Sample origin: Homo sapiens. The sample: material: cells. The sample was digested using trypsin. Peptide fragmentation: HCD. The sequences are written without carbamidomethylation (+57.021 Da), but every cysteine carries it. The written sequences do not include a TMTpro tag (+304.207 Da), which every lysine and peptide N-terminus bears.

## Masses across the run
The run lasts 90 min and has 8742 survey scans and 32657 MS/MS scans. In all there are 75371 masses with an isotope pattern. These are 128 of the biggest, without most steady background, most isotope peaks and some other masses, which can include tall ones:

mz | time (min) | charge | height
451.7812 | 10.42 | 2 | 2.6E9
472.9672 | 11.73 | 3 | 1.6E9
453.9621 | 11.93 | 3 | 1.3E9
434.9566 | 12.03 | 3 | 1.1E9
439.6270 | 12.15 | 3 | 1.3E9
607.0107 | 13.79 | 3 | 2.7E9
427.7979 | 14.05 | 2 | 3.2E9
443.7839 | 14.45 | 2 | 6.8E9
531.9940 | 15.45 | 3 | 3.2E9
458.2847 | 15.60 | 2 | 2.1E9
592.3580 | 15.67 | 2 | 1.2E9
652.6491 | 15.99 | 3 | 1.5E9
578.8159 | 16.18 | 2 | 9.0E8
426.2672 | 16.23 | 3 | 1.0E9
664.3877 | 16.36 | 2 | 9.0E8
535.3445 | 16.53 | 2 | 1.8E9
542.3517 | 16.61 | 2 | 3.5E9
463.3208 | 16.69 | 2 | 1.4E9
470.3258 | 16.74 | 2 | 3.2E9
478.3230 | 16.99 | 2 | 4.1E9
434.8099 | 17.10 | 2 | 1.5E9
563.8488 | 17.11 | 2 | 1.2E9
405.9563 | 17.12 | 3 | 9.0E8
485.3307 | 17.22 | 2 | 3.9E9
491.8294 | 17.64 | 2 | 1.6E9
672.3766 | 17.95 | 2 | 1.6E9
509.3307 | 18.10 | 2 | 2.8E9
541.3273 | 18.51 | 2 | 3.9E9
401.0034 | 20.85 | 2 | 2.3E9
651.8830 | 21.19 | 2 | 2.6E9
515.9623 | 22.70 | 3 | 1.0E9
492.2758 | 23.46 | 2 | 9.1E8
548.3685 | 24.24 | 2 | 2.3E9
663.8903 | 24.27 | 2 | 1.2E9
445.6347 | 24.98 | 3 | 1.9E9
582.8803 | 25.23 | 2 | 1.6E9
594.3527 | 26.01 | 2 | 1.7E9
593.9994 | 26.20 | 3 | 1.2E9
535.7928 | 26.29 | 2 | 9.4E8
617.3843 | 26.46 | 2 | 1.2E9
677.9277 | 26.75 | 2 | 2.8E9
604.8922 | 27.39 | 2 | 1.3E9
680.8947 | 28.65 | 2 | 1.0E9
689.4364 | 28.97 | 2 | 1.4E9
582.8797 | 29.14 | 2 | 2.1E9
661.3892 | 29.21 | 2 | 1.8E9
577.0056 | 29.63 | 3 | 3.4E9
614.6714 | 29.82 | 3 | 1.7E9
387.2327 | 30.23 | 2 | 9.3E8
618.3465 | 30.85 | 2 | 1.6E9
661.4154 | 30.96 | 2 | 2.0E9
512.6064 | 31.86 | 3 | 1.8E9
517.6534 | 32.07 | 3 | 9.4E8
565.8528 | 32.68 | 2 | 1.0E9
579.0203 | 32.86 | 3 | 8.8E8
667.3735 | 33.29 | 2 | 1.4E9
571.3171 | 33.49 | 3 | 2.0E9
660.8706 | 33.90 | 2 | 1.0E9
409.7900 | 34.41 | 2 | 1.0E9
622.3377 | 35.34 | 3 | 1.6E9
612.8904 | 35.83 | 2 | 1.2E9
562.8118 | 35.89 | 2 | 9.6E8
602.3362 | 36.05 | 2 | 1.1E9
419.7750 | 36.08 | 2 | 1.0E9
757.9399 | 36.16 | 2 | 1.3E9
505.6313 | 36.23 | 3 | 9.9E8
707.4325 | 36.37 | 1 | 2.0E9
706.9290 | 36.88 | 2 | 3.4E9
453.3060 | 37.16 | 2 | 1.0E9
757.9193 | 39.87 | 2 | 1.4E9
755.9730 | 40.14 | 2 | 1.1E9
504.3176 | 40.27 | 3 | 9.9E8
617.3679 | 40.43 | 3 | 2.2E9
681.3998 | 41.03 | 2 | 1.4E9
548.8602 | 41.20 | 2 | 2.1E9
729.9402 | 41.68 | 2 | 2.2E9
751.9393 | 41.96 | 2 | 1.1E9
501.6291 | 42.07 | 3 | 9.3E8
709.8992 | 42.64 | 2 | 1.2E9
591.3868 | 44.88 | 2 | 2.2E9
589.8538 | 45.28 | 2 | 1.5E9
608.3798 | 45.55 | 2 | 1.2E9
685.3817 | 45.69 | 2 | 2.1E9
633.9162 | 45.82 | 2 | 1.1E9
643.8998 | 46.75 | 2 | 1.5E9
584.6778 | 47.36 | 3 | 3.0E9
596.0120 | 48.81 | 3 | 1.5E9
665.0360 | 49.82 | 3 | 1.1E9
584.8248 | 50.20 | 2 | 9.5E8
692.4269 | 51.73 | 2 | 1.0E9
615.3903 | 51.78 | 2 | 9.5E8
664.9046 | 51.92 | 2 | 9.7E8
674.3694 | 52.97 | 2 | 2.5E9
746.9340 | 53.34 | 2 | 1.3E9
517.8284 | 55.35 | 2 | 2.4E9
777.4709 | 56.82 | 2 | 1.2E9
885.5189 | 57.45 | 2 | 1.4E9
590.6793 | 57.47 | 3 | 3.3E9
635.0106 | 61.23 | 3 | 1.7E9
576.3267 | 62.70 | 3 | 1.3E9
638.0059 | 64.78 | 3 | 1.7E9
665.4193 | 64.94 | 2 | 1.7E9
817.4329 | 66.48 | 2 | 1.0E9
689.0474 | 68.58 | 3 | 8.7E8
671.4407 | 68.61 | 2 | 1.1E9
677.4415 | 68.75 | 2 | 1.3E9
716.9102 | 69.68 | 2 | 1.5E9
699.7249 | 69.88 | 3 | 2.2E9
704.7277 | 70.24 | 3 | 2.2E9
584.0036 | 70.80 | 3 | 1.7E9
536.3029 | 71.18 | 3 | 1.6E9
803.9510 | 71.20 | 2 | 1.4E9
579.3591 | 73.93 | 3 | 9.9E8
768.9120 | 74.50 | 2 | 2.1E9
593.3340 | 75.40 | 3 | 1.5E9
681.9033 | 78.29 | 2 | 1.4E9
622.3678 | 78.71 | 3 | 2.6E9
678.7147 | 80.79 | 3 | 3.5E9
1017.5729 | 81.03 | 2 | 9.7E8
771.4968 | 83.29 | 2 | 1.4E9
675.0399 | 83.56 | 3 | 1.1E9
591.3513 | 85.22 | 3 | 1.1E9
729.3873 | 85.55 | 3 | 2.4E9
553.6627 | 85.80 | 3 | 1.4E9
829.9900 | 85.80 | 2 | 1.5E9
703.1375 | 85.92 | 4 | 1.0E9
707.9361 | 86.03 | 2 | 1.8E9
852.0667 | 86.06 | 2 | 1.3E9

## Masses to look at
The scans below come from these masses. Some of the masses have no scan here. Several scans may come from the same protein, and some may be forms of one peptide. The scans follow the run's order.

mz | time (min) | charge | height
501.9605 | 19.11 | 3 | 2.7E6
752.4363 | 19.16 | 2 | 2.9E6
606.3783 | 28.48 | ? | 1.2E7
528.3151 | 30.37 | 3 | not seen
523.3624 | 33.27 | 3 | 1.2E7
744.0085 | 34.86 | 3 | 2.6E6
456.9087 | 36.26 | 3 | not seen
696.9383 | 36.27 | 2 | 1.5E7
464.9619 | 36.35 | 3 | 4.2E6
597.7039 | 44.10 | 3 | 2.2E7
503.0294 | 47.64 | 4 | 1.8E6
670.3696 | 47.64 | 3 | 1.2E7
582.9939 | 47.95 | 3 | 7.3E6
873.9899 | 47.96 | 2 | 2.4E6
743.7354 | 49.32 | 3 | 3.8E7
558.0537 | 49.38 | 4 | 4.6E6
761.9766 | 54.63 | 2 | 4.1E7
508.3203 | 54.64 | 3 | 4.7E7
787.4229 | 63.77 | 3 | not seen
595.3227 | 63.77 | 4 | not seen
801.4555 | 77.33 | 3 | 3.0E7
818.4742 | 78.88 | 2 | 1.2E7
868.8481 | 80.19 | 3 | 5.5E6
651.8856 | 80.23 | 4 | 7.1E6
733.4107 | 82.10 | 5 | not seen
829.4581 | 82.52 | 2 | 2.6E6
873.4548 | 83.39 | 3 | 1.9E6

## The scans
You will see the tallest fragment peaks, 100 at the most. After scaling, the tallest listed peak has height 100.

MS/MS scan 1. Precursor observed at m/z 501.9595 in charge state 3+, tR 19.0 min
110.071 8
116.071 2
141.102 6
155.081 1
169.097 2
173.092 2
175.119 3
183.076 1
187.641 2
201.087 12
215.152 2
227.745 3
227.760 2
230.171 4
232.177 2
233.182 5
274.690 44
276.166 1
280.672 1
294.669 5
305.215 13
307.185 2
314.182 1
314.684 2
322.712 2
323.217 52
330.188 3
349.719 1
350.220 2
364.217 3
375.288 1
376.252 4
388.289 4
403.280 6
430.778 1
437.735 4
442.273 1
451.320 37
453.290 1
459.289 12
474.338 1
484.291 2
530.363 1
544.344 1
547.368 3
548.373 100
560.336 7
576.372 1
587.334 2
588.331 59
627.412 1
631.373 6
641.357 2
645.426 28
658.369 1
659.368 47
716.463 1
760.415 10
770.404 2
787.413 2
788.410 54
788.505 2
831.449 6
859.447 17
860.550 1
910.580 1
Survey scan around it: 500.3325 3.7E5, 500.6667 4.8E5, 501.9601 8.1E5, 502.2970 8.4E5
Fragment annotation: 141.102 (internal AP-CO); 169.097 (internal AP); 173.092 (internal EA-CO); 183.076 (internal EA-H2O); 201.087 (internal EA); 274.690 (y2²⁺); 305.215 (cleaved tag); 323.217 (y3²⁺); 350.220 (y4-NH3²⁺); 451.320 (y1); 459.289 (b2); 530.363 (y2-H2O); 548.373 (y2); 560.336 (a3); 588.331 (b3); 627.412 (y3-H2O); 631.373 (a4); 641.357 (b4-H2O); 645.426 (y3); 659.368 (b4); 716.463 (y4); 760.415 (a5); 770.404 (b5-H2O); 788.410 (b5); 831.449 (a6); 859.447 (b6)
Best match: PGEAEAPPK
Confidence: very high, 99%
Protein: BAG family molecular chaperone regulator 3 (BAG3, O95817)

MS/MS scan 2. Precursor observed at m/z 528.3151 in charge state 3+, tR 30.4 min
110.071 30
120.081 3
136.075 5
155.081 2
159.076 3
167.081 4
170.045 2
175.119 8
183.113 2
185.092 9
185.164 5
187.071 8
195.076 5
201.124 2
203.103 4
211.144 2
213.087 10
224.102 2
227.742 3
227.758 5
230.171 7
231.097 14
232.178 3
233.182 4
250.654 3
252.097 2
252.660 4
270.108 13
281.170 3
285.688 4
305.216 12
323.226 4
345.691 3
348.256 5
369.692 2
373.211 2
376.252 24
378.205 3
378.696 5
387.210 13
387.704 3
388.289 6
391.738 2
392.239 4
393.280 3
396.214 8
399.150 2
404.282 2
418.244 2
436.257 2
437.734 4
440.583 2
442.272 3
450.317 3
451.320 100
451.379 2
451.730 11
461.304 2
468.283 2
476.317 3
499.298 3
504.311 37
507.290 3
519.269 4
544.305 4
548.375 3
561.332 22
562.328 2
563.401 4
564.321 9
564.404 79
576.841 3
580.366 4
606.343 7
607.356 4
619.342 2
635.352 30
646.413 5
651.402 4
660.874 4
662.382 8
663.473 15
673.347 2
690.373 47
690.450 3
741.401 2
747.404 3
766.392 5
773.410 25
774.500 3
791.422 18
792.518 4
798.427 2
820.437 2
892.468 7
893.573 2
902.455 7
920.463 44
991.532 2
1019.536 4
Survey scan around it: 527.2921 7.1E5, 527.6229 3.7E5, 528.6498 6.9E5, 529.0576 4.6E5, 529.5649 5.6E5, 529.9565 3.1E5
Fragment annotation: 159.076 (internal GE-CO); 187.071 (internal GE); 203.103 (internal ET-CO); 213.087 (internal ET-H2O); 231.097 (internal ET); 305.216 (cleaved tag); 348.256 (a1); 376.252 (b1); 451.320 (y1); 476.317 (a2); 504.311 (b2); 544.305 (b3-NH3); 561.332 (b3); 564.404 (y2); 662.382 (a4); 663.473 (y3); 673.347 (b4-NH3); 690.373 (b4); 773.410 (b5-H2O); 774.500 (y4-H2O); 791.422 (b5); 792.518 (y4); 892.468 (a6); 902.455 (b6-H2O); 920.463 (b6); 991.532 (a7); 1019.536 (b7)
Best match: AQGETEVLK
Confidence: very high, 99%
Protein: Ribosome biogenesis protein NSA2 homolog (NSA2, O95478)

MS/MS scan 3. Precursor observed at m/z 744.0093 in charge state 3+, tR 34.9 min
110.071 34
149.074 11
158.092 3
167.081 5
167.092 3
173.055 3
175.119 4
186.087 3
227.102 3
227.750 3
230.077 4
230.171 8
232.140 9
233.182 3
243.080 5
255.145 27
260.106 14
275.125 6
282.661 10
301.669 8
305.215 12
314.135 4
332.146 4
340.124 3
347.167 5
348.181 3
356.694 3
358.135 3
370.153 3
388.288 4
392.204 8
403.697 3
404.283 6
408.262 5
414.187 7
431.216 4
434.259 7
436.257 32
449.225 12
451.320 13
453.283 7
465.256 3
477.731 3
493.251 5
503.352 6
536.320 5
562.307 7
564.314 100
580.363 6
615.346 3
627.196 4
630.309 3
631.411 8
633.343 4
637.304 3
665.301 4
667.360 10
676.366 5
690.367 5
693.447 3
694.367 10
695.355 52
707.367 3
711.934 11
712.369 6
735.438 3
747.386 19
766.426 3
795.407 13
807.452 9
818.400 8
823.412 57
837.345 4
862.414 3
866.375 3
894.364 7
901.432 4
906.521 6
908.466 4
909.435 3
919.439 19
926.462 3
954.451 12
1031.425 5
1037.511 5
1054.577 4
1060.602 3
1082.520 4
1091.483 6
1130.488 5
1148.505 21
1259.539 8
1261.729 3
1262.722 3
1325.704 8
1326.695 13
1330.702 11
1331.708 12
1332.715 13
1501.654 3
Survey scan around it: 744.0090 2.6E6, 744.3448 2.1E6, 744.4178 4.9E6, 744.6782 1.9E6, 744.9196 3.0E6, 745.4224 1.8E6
Fragment annotation: 110.071 (H immonium); 158.092 (internal QG-CO); 173.055 (internal GD); 186.087 (internal QG); 230.077 (internal GGD); 255.145 (y2); 260.106 (internal QM); 275.125 (internal HH); 305.215 (cleaved tag); 332.146 (internal GHH); 358.135 (internal QGGD); 392.204 (y3); 408.262 (a1); 431.216 (y4-H2O); 436.257 (b1); 449.225 (y4); 536.320 (a2); 562.307 (y5); 564.314 (b2); 633.343 (y6); 667.360 (a3); 690.367 (y7); 695.355 (b3); 747.386 (y8); 823.412 (b4); 862.414 (y9); 901.432 (y10-H2O); 919.439 (y10); 926.462 (a5); 954.451 (b5); 1082.520 (b6); 1091.483 (y12); 1130.488 (y13-H2O); 1148.505 (y13); 1259.539 (y14-NH3)
Best match: MQMQMQGGDGDGGALGHHV
Confidence: very high, 99%
Protein: Septin-2 (SEPTIN2, Q15019)

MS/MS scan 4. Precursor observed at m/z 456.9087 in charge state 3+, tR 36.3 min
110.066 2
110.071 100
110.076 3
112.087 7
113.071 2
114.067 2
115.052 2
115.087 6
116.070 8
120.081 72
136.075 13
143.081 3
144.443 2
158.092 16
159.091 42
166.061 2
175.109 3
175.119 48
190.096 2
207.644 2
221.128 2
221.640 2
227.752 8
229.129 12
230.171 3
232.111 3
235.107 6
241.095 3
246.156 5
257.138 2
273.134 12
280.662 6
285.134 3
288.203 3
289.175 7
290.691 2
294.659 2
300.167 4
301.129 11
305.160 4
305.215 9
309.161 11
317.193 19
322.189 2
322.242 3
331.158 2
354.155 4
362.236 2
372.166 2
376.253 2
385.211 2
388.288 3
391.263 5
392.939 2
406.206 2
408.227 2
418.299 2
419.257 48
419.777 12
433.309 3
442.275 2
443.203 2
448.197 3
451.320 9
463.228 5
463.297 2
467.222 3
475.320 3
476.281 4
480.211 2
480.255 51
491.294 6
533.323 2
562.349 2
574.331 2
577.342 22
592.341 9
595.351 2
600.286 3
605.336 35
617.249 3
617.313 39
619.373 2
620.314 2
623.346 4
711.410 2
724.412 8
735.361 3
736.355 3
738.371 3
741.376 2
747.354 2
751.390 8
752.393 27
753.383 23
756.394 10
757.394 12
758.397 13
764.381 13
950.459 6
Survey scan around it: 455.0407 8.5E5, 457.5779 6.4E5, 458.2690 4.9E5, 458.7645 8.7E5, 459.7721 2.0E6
Fragment annotation: 110.071 (H immonium); 112.087 (R-NH3 immonium); 115.087 (internal AA-CO); 120.081 (F immonium); 136.075 (Y immonium); 143.081 (internal AA); 158.092 (y1-NH3); 159.091 (W immonium); 175.119 (y1); 229.129 (y2-NH3); 235.107 (internal YA); 246.156 (y2); 257.138 (internal FH-CO); 273.134 (internal HY-CO); 285.134 (internal FH); 300.167 (y3-NH3); 301.129 (internal HY); 305.215 (cleaved tag); 309.161 (y5²⁺); 317.193 (y3); 372.166 (internal HYA); 391.263 (a1); 419.257 (b1); 443.203 (internal HYAA); 448.197 (internal FHY); 463.228 (y4-NH3); 467.222 (y7-NH3²⁺); 480.255 (y4); 577.342 (a2); 600.286 (y5-NH3); 605.336 (b2); 617.313 (y5); 724.412 (a3); 747.354 (y6-NH3); 764.381 (y6); 950.459 (y7)
Best match: NWFHYAAR
Confidence: very high, 99%
Protein: Nonsense-mediated mRNA decay factor SMG9 (SMG9, Q9H0W8)

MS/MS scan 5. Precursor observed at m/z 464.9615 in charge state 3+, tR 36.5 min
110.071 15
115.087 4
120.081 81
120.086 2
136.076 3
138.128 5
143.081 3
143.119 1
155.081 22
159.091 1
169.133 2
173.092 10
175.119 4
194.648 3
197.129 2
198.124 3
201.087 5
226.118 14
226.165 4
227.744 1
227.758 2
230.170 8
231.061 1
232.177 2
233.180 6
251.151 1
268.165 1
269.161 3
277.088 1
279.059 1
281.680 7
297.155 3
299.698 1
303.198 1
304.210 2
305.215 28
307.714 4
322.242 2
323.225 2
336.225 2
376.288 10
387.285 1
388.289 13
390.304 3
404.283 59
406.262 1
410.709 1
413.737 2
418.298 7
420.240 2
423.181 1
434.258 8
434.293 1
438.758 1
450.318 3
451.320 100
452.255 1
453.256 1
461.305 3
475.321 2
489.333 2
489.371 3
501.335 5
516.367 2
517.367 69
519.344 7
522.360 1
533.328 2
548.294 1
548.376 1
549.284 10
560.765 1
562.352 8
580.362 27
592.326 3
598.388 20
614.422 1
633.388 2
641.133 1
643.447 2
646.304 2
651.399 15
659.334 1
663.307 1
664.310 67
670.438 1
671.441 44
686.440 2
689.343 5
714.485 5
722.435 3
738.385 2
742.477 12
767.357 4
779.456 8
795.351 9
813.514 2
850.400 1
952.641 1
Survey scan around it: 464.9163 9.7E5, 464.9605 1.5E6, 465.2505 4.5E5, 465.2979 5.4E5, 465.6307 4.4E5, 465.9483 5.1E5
Fragment annotation: 115.087 (internal AA-CO); 143.081 (internal AA); 155.081 (internal PG); 173.092 (internal AE-CO); 201.087 (internal AE); 226.118 (internal PGA); 226.165 (y1²⁺); 268.165 (internal IPG); 281.680 (y2-H2O²⁺); 297.155 (internal PGAA); 305.215 (cleaved tag); 376.288 (a1); 404.283 (b1); 434.293 (y1-NH3); 438.758 (y6²⁺); 451.320 (y1); 489.371 (a2); 517.367 (b2); 562.352 (y2-H2O); 580.362 (y2); 614.422 (b3); 633.388 (y3-H2O); 643.447 (a4); 651.399 (y3); 671.441 (b4); 714.485 (a5); 722.435 (y4); 742.477 (b5); 779.456 (y5); 813.514 (b6)
Best match: VIPGAAEK
Confidence: very high, 99%
Protein: Septin-2 (SEPTIN2, Q15019)

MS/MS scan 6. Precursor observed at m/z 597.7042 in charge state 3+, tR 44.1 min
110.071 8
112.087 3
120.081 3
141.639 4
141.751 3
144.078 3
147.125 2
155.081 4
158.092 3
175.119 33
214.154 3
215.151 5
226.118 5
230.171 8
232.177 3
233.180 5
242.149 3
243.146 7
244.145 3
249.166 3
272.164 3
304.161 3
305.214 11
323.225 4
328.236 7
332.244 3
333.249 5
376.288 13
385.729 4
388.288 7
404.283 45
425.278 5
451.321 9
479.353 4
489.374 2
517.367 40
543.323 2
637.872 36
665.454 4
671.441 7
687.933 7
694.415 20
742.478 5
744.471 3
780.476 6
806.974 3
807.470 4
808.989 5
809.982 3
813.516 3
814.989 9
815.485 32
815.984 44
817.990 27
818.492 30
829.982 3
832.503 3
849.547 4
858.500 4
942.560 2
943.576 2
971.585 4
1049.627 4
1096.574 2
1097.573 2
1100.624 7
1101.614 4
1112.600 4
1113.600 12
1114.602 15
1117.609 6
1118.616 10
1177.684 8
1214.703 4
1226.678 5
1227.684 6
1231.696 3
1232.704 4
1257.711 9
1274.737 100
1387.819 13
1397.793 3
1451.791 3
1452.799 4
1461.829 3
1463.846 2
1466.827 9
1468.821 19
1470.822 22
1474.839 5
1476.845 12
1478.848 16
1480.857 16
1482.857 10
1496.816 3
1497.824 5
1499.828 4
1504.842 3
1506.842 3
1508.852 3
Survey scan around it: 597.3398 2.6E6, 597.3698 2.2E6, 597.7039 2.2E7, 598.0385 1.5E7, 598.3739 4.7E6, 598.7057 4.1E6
Against scan 5, this peptide measures about 398.23 Da heavier. The peaks in common include that scan's b1, b2, b4, b5 and b6. Moved by the same mass, divided by the ion's charge: scan 5's y1 to 849.547 (y4 here), y1²⁺ to 425.278 (y4²⁺ here), y3 to 1049.627 (y6 here), y5 to 1177.684 (y8 here), y6²⁺ to 637.872 (y9²⁺ here).
Fragment annotation: 112.087 (R-NH3 immonium); 155.081 (internal PG); 158.092 (y1-NH3); 175.119 (y1); 226.118 (internal PGA); 304.161 (y2); 305.214 (cleaved tag); 376.288 (a1); 404.283 (b1); 425.278 (y4²⁺); 489.374 (a2); 517.367 (b2); 637.872 (y9²⁺); 671.441 (b4); 687.933 (b8²⁺); 694.415 (y10²⁺); 742.478 (b5); 744.471 (b9²⁺); 808.989 (b10²⁺); 813.516 (b6); 849.547 (y4); 858.500 (internal PGAAEK); 942.560 (b7); 1049.627 (y6); 1177.684 (y8); 1257.711 (y9-NH3); 1274.737 (y9); 1387.819 (y10)
Best match: VIPGAAEKIER
Confidence: very high, 99%
Protein: Septin-2 (SEPTIN2, Q15019)

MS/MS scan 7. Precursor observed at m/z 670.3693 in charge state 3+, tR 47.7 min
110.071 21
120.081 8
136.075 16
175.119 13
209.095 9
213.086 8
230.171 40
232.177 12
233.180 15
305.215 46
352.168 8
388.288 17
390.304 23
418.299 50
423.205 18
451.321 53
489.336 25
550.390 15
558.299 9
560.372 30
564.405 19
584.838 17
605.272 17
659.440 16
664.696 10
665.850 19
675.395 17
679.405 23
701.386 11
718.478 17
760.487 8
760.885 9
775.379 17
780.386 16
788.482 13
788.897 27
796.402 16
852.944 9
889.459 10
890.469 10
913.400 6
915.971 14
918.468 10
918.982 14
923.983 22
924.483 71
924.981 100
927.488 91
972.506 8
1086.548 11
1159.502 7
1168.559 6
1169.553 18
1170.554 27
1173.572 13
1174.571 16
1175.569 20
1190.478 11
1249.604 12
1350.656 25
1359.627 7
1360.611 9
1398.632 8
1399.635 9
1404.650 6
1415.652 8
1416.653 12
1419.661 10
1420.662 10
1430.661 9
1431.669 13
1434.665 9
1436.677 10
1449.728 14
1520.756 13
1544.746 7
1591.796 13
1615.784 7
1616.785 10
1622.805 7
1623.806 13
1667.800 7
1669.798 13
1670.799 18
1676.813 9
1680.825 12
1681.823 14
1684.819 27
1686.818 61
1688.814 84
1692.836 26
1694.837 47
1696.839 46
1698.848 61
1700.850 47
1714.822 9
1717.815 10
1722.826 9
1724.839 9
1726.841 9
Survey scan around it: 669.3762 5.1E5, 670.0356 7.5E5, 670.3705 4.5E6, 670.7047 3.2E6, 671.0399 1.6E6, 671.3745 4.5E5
Fragment annotation: 136.075 (Y immonium); 305.215 (cleaved tag); 390.304 (a1); 418.299 (b1); 451.321 (y1); 489.336 (b2); 560.372 (b3); 659.440 (b4); 664.696 (prec-NH3³⁺); 679.405 (y3); 760.487 (b5); 760.885 (y11²⁺); 796.402 (y12²⁺); 972.506 (y6); 1086.548 (y7); 1249.604 (y8); 1350.656 (y9); 1449.728 (y10); 1520.756 (y11); 1591.796 (y12)
Best match: LAAVTYNGVDNNK with a sodium ion in place of a proton (+21.982 Da) (unlocalised)
Confidence: high, 90%
Protein: Septin-7 (SEPTIN7, Q16181)

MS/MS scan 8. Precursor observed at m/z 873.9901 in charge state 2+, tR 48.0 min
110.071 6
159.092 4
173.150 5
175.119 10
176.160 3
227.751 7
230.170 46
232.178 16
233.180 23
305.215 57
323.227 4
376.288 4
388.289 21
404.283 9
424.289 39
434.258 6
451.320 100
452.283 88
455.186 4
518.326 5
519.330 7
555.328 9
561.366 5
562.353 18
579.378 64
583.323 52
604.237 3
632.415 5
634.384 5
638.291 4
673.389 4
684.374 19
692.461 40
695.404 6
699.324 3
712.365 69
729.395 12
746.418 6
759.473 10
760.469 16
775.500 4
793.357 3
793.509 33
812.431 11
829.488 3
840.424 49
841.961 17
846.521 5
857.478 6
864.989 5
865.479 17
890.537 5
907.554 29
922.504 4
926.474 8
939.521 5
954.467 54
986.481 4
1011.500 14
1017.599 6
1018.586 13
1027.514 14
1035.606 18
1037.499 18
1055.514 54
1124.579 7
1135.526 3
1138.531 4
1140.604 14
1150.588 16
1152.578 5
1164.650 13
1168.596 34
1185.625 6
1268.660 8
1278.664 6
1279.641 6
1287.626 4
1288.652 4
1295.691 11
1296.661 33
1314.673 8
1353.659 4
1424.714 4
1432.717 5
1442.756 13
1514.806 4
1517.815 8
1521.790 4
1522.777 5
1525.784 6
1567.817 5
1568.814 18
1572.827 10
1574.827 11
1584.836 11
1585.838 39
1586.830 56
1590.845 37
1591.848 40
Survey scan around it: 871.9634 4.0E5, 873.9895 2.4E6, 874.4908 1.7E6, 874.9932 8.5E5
Fragment annotation: 305.215 (cleaved tag); 424.289 (a1); 451.320 (y1); 452.283 (b1); 555.328 (a2); 561.366 (y2-H2O); 562.353 (y2-NH3); 579.378 (y2); 583.323 (b2); 684.374 (a3); 692.461 (y3); 712.365 (b3); 775.500 (y4-H2O); 793.509 (y4); 812.431 (a4); 840.424 (b4); 864.989 (prec-H2O²⁺); 865.479 (prec-NH3²⁺); 907.554 (y5); 926.474 (a5); 954.467 (b5); 1017.599 (y6-H2O); 1018.586 (y6-NH3); 1027.514 (a6); 1035.606 (y6); 1037.499 (b6-H2O); 1055.514 (b6); 1140.604 (a7); 1150.588 (b7-H2O); 1164.650 (y7); 1168.596 (b7); 1268.660 (a8); 1279.641 (b8-NH3); 1295.691 (y8); 1296.661 (b8)
Best match: FMEQNTLQK
Confidence: very high, 99%
Protein: Zinc finger protein 581 (ZNF581, Q9P0T4)

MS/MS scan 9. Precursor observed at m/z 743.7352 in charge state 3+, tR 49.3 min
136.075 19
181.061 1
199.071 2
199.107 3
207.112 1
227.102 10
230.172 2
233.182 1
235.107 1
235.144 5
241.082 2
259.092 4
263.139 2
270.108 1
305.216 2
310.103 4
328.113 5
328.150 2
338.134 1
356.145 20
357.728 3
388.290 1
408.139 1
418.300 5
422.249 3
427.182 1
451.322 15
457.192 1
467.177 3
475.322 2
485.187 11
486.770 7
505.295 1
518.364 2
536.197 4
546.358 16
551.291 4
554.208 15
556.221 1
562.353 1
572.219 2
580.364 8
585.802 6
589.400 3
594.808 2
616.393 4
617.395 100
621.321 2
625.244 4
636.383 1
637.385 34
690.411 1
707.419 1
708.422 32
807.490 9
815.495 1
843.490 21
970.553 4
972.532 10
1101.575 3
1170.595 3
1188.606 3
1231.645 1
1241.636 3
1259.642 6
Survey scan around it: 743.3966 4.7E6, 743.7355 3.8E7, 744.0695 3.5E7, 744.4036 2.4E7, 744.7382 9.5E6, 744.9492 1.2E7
Fragment annotation: 136.075 (Y immonium); 199.107 (internal PE-CO); 207.112 (internal AY-CO); 227.102 (internal PE); 235.107 (internal AY); 235.144 (internal YV-CO); 241.082 (internal EE-H2O); 259.092 (internal EE); 263.139 (internal YV); 305.216 (cleaved tag); 338.134 (internal PEE-H2O); 356.145 (internal PEE); 418.300 (b1); 427.182 (internal APEE); 451.322 (y1); 475.322 (b2); 485.187 (internal PEEE); 518.364 (a3); 546.358 (b3); 562.353 (y2-H2O); 572.219 (internal PEEES); 580.364 (y2); 589.400 (a4); 617.395 (b4); 637.385 (y3); 690.411 (y4-H2O); 708.422 (y4); 807.490 (y5); 815.495 (a6); 843.490 (b6); 970.553 (y6); 972.532 (b7); 1101.575 (b8); 1170.595 (b9-H2O); 1188.606 (b9); 1231.645 (a10); 1241.636 (b10-H2O); 1259.642 (b10)
Best match: LGAAPEEESAYVAGEK
Confidence: very high, 99%
Protein: NSFL1 cofactor p47 (NSFL1C, Q9UNZ2)

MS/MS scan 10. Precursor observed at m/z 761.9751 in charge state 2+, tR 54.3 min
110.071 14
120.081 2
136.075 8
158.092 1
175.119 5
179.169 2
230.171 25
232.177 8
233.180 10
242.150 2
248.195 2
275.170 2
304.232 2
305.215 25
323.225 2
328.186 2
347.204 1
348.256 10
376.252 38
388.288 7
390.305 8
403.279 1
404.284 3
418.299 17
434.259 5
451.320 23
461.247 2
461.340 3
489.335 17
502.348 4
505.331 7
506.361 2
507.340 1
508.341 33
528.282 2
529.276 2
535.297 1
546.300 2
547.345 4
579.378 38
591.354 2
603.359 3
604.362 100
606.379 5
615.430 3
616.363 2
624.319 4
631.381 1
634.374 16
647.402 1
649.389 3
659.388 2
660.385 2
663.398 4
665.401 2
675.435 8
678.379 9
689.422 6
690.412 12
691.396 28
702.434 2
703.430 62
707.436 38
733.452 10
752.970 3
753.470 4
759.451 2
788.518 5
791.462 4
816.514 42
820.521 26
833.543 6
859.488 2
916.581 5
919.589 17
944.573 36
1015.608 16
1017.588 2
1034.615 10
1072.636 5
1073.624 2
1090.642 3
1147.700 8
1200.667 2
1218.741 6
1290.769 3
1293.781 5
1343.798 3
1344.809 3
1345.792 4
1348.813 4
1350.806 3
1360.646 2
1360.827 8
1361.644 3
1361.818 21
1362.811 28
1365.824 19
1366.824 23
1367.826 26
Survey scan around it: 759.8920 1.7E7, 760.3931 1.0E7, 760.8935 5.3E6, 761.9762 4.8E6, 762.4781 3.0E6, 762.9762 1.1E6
Fragment annotation: 242.150 (internal IQ); 305.215 (cleaved tag); 328.186 (internal LDV); 348.256 (a1); 376.252 (b1); 451.320 (y1); 461.340 (a2); 489.335 (b2); 508.341 (y2); 579.378 (y3); 604.362 (b3); 675.435 (a4); 689.422 (y4-H2O); 690.412 (y4-NH3); 703.430 (b4); 707.436 (y4); 752.970 (prec-H2O²⁺); 753.470 (prec-H2O²⁺ M+1); 788.518 (a5); 816.514 (b5); 820.521 (y5); 916.581 (a6); 919.589 (y6); 944.573 (b6); 1015.608 (b7); 1017.588 (y7-NH3); 1034.615 (y7); 1072.636 (b8); 1147.700 (y8)
Best match: ALDVIQAGK
Confidence: very high, 99%
Protein: DnaJ homolog subfamily C member 8 (DNAJC8, O75937)

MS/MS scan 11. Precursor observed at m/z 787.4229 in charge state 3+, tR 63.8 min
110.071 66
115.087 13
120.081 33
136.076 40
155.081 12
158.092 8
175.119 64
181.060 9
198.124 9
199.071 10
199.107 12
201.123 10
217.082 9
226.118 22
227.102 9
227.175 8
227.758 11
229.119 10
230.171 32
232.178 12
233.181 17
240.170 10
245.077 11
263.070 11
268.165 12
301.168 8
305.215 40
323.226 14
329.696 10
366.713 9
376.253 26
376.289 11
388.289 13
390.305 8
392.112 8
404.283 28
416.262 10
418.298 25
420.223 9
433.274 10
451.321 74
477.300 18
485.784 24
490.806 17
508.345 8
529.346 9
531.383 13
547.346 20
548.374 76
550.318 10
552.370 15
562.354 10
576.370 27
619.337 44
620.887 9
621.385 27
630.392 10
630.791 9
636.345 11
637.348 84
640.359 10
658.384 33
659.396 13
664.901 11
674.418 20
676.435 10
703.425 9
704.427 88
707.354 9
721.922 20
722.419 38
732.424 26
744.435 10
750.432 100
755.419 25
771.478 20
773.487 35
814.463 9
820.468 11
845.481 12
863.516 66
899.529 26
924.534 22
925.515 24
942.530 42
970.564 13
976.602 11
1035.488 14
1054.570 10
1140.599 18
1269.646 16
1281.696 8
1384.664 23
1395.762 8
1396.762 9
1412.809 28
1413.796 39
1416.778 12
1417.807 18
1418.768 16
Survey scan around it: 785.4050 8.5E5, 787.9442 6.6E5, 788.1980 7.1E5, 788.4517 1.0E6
Fragment annotation: 158.092 (y1-NH3); 175.119 (y1); 305.215 (cleaved tag); 376.253 (b1); 416.262 (y3); 529.346 (y4); 550.318 (b3); 619.337 (b4-H2O); 637.348 (b4); 732.424 (b5-H2O); 744.435 (y6); 750.432 (b5); 845.481 (y7); 863.516 (b6); 924.534 (y8-H2O); 925.515 (y8-NH3); 942.530 (y8); 976.602 (b7); 1140.599 (y10); 1269.646 (y11); 1384.664 (y12)
Best match: ASSSILIDES(-h2o)EPTTNIQIR
Confidence: low, 60%
Alternative assignments: ASSSILIDESE(-h2o)PTTNIQIR, very low, 30%
Localization is not certain.
Protein: NSFL1 cofactor p47 (NSFL1C, Q9UNZ2)

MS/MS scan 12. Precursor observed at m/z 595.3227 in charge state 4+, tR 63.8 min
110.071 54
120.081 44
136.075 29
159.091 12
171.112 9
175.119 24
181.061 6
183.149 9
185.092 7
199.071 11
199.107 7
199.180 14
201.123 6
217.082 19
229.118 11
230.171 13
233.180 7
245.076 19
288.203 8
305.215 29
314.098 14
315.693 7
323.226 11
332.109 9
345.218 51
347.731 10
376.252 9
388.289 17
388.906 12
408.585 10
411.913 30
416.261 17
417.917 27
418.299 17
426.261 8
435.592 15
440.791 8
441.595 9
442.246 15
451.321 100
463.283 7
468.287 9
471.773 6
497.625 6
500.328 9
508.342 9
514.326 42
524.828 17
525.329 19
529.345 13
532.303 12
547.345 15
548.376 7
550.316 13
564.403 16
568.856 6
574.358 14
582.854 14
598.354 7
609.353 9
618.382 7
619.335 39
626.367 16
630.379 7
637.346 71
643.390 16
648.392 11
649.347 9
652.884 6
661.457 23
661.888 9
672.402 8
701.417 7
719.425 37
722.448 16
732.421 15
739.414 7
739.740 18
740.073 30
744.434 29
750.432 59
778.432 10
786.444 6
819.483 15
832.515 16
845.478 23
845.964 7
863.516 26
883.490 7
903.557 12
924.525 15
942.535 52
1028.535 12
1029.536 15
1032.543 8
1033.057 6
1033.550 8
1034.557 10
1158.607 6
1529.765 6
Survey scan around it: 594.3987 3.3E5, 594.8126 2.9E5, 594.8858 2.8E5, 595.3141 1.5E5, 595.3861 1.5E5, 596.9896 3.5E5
Fragment annotation: 175.119 (y1); 288.203 (y2); 305.215 (cleaved tag); 314.098 (internal DES-H2O); 332.109 (internal DES); 376.252 (b1); 416.261 (y3); 463.283 (b2); 471.773 (y8²⁺); 529.345 (y4); 532.303 (b3-H2O); 550.316 (b3); 609.353 (a4); 619.335 (b4-H2O); 626.367 (y5-NH3); 637.346 (b4); 643.390 (y5); 732.421 (b5-H2O); 744.434 (y6); 750.432 (b5); 845.478 (y7); 863.516 (b6); 924.525 (y8-H2O); 942.535 (y8); 1158.607 (y10)
Best match: ASSSILIDESEPTTNIQIR
Confidence: very high, 99%
Protein: NSFL1 cofactor p47 (NSFL1C, Q9UNZ2)

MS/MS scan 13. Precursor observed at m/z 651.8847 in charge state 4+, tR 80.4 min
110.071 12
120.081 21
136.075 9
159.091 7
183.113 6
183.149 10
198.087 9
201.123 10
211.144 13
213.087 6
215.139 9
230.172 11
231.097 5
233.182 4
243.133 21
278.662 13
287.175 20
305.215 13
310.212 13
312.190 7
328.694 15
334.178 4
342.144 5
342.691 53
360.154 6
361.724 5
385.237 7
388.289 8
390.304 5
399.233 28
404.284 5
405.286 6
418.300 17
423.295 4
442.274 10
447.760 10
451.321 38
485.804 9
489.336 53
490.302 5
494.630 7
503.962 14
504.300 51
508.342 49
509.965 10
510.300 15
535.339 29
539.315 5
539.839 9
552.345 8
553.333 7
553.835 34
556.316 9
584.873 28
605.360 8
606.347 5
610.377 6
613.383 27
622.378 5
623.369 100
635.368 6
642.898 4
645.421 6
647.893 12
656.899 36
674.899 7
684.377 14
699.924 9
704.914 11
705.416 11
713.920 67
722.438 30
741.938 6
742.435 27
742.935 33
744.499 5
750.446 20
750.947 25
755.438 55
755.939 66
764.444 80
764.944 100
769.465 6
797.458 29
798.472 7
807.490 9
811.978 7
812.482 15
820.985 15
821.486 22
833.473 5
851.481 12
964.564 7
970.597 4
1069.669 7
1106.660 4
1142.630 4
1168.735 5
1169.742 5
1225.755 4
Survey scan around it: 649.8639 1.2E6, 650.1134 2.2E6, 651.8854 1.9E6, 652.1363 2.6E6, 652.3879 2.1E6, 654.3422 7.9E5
Fragment annotation: 183.149 (internal LP-CO); 211.144 (internal LP); 215.139 (internal TI); 243.133 (internal IE); 305.215 (cleaved tag); 312.190 (y3²⁺); 360.154 (internal GSNT); 361.724 (y4²⁺); 451.321 (y1); 485.804 (b6²⁺); 508.342 (y2); 535.339 (b7²⁺); 584.873 (b8²⁺); 605.360 (y3-H2O); 606.347 (y3-NH3); 613.383 (b9²⁺); 623.369 (y3); 647.893 (b10-H2O²⁺); 656.899 (b10²⁺); 704.914 (b11-H2O²⁺); 705.416 (y4-NH3); 713.920 (b11²⁺); 722.438 (y4); 755.438 (b12-H2O²⁺); 755.939 (b12-NH3²⁺); 764.444 (b12²⁺); 764.944 (b12²⁺ M+1); 811.978 (b13-H2O²⁺); 820.985 (b13²⁺); 821.486 (b13²⁺ M+1); 833.473 (y5-H2O); 851.481 (y5); 964.564 (y6); 970.597 (b6); 1069.669 (b7); 1168.735 (b8); 1169.742 (b8 M+1); 1225.755 (b9)
Best match: DRLPLAVVGSNTIIEVN(deam)GK
Confidence: very high, 99%
Protein: Septin-7 (SEPTIN7, Q16181)

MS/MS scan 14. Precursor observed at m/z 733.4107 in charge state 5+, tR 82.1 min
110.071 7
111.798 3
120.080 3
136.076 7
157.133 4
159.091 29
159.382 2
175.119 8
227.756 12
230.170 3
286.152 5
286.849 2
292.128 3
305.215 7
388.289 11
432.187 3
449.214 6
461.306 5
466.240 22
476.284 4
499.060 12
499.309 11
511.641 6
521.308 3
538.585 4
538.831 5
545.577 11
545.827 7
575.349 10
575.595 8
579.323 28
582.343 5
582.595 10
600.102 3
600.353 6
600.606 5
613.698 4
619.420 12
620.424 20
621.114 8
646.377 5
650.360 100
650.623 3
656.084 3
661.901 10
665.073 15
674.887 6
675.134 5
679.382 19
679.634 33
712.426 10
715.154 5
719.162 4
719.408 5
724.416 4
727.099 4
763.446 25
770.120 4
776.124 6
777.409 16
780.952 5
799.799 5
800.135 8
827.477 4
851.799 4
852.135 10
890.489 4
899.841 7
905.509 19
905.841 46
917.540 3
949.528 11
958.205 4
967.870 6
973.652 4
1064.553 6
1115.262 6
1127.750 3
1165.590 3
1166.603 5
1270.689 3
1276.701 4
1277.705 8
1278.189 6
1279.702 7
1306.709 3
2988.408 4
Fragment annotation: 110.071 (H immonium); 120.080 (F immonium); 136.076 (Y immonium); 159.091 (W immonium); 175.119 (y1); 286.152 (y2-NH3); 292.128 (internal YQ); 305.215 (cleaved tag); 449.214 (y3-NH3); 466.240 (y3); 476.284 (b2); 575.349 (b3); 579.323 (y4); 650.360 (y5); 661.901 (b7²⁺); 665.073 (b10³⁺); 712.426 (b8²⁺); 727.099 (b11³⁺); 763.446 (y6); 776.124 (b12³⁺); 777.409 (b5); 780.952 (b9²⁺); 799.799 (b13³⁺); 800.135 (b13³⁺ M+1); 890.489 (b6); 905.509 (b16³⁺); 905.841 (b16³⁺ M+1); 949.528 (y7); 1064.553 (y8); 1165.590 (y9); 1166.603 (y9 M+1)
Best match: NGVSDIKTHKWFATTDWIAIYQR
Confidence: very high, 99%
Protein: cAMP-dependent protein kinase catalytic subunit beta (PRKACB, P22694)

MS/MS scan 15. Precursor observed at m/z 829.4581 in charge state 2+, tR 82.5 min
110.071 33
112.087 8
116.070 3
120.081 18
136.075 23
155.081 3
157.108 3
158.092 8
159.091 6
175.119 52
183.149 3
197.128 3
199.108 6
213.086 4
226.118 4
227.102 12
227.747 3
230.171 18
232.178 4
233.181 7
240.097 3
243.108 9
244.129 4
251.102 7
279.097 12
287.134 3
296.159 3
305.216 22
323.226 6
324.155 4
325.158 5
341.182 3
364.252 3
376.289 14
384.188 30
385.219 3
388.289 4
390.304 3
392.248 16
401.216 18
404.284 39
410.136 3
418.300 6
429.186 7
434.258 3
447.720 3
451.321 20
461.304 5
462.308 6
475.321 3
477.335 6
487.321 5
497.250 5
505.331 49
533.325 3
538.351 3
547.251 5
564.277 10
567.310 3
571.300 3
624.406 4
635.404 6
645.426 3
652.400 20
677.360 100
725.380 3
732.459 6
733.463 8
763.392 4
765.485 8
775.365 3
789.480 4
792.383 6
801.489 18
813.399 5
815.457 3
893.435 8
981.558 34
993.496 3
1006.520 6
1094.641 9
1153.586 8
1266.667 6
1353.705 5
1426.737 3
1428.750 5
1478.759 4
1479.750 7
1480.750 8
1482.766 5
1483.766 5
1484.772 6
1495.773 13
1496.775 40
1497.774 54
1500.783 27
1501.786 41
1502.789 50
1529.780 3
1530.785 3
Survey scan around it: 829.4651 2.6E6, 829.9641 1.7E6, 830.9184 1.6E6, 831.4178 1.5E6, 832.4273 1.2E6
Fragment annotation: 112.087 (R-NH3 immonium); 120.081 (F immonium); 136.075 (Y immonium); 157.108 (y1-H2O); 158.092 (y1-NH3); 175.119 (y1); 199.108 (internal PE-CO); 227.102 (internal PE); 287.134 (y2-NH3); 305.216 (cleaved tag); 364.252 (a1); 384.188 (y3-NH3); 392.248 (b1); 401.216 (y3); 477.335 (a2); 487.321 (b2-H2O); 505.331 (b2); 547.251 (y4-NH3); 564.277 (y4); 624.406 (a3); 652.400 (b3); 677.360 (y5); 765.485 (b4); 775.365 (y6-NH3); 792.383 (y6); 893.435 (y7); 981.558 (b6); 1006.520 (y8); 1094.641 (b7); 1153.586 (y9); 1266.667 (y10)
Best match: SLFLTDLYPER
Confidence: very high, 99%
Protein: Septin-2 (SEPTIN2, Q15019)

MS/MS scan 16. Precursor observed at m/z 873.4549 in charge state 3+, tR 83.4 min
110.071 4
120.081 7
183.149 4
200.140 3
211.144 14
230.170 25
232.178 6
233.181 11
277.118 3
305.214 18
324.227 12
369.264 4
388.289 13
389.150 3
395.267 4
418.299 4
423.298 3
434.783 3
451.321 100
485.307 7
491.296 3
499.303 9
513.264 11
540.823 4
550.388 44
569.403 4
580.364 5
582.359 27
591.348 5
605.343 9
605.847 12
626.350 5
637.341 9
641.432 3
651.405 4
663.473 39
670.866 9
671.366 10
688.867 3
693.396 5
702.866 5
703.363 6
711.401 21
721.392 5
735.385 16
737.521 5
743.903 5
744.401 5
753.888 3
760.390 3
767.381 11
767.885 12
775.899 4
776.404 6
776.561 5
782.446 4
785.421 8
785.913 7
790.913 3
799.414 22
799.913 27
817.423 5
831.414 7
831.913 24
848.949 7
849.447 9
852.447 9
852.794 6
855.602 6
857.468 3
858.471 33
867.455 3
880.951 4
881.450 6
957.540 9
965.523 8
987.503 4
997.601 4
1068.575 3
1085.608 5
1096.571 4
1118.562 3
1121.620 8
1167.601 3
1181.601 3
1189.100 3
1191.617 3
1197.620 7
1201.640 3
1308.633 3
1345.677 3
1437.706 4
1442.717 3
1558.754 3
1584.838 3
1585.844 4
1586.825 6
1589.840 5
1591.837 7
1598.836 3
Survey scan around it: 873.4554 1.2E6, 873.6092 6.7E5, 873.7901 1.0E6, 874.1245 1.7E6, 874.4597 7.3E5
Fragment annotation: 120.081 (F immonium); 305.214 (cleaved tag); 369.264 (b1²⁺); 389.150 (internal MEQ); 434.783 (b2²⁺); 451.321 (y1); 499.303 (b3²⁺); 582.359 (y2); 637.341 (b5²⁺); 693.396 (y3-H2O); 702.866 (b6²⁺); 703.363 (b6²⁺ M+1); 711.401 (y3); 737.521 (b1); 767.381 (b7²⁺); 767.885 (b7²⁺ M+1); 831.414 (b8²⁺); 858.471 (y4); 867.455 (prec-H2O³⁺); 880.951 (b9²⁺); 881.450 (b9²⁺ M+1); 957.540 (y5); 997.601 (b3); 1068.575 (y6-NH3); 1085.608 (y6); 1197.620 (y7-NH3); 1345.677 (y8)
Best match: KMEM(ox)EMEQVFEMK
Confidence: very high, 98%
Protein: Septin-7 (SEPTIN7, Q16181)

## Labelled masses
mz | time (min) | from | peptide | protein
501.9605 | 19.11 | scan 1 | PGEAEAPPK | BAG3
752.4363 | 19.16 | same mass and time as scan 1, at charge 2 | PGEAEAPPK | BAG3
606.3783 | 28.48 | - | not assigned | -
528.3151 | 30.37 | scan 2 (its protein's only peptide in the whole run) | AQGETEVLK | NSA2 (rests on one peptide)
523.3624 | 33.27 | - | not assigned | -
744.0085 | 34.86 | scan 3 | MQMQMQGGDGDGGALGHHV | SEPTIN2
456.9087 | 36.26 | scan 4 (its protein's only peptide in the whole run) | NWFHYAAR | SMG9 (rests on one peptide)
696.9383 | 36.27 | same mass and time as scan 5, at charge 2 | VIPGAAEK | SEPTIN2
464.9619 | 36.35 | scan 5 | VIPGAAEK | SEPTIN2
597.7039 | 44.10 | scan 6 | VIPGAAEKIER | SEPTIN2
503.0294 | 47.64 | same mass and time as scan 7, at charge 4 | LAAVTYNGVDNNK + a sodium ion in place of a proton (+21.982 Da) (site open) | SEPTIN7
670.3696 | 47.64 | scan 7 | LAAVTYNGVDNNK with a sodium ion in place of a proton (+21.982 Da) (unlocalised) | SEPTIN7
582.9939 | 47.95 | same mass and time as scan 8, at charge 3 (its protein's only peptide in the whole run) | FMEQNTLQK | ZNF581 (rests on one peptide)
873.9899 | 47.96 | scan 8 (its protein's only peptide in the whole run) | FMEQNTLQK | ZNF581 (rests on one peptide)
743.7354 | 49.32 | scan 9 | LGAAPEEESAYVAGEK | NSFL1C
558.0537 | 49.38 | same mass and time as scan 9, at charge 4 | LGAAPEEESAYVAGEK | NSFL1C
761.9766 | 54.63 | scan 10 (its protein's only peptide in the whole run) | ALDVIQAGK | DNAJC8 (rests on one peptide)
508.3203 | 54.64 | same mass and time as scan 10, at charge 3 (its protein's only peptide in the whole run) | ALDVIQAGK | DNAJC8 (rests on one peptide)
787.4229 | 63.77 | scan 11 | ASSSILIDES(-h2o)EPTTNIQIR (site uncertain) | NSFL1C
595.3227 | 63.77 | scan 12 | ASSSILIDESEPTTNIQIR | NSFL1C
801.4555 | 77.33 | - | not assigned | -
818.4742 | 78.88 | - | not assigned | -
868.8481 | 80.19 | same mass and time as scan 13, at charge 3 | DRLPLAVVGSNTIIEVN(deam)GK | SEPTIN7
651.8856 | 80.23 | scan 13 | DRLPLAVVGSNTIIEVN(deam)GK | SEPTIN7
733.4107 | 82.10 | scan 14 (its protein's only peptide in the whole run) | NGVSDIKTHKWFATTDWIAIYQR | PRKACB (rests on one peptide)
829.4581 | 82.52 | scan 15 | SLFLTDLYPER | SEPTIN2
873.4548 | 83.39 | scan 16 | KMEM(ox)EMEQVFEMK | SEPTIN7

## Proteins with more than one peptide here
- Scans 3, 5, 6 and 15: 4 peptides of Septin-2 (SEPTIN2, Q15019). These scans cover residues 56-77 and 343-361 of its 361 residues.
- Scans 7, 13 and 16: 3 peptides of Septin-7 (SEPTIN7, Q16181). These scans cover residues 242-260, 314-326 and 352-364 of its 437 residues.
- Scans 9, 11 and 12: 2 peptides of NSFL1 cofactor p47 (NSFL1C, Q9UNZ2). These scans cover residues 157-172 and 283-301 of its 370 residues.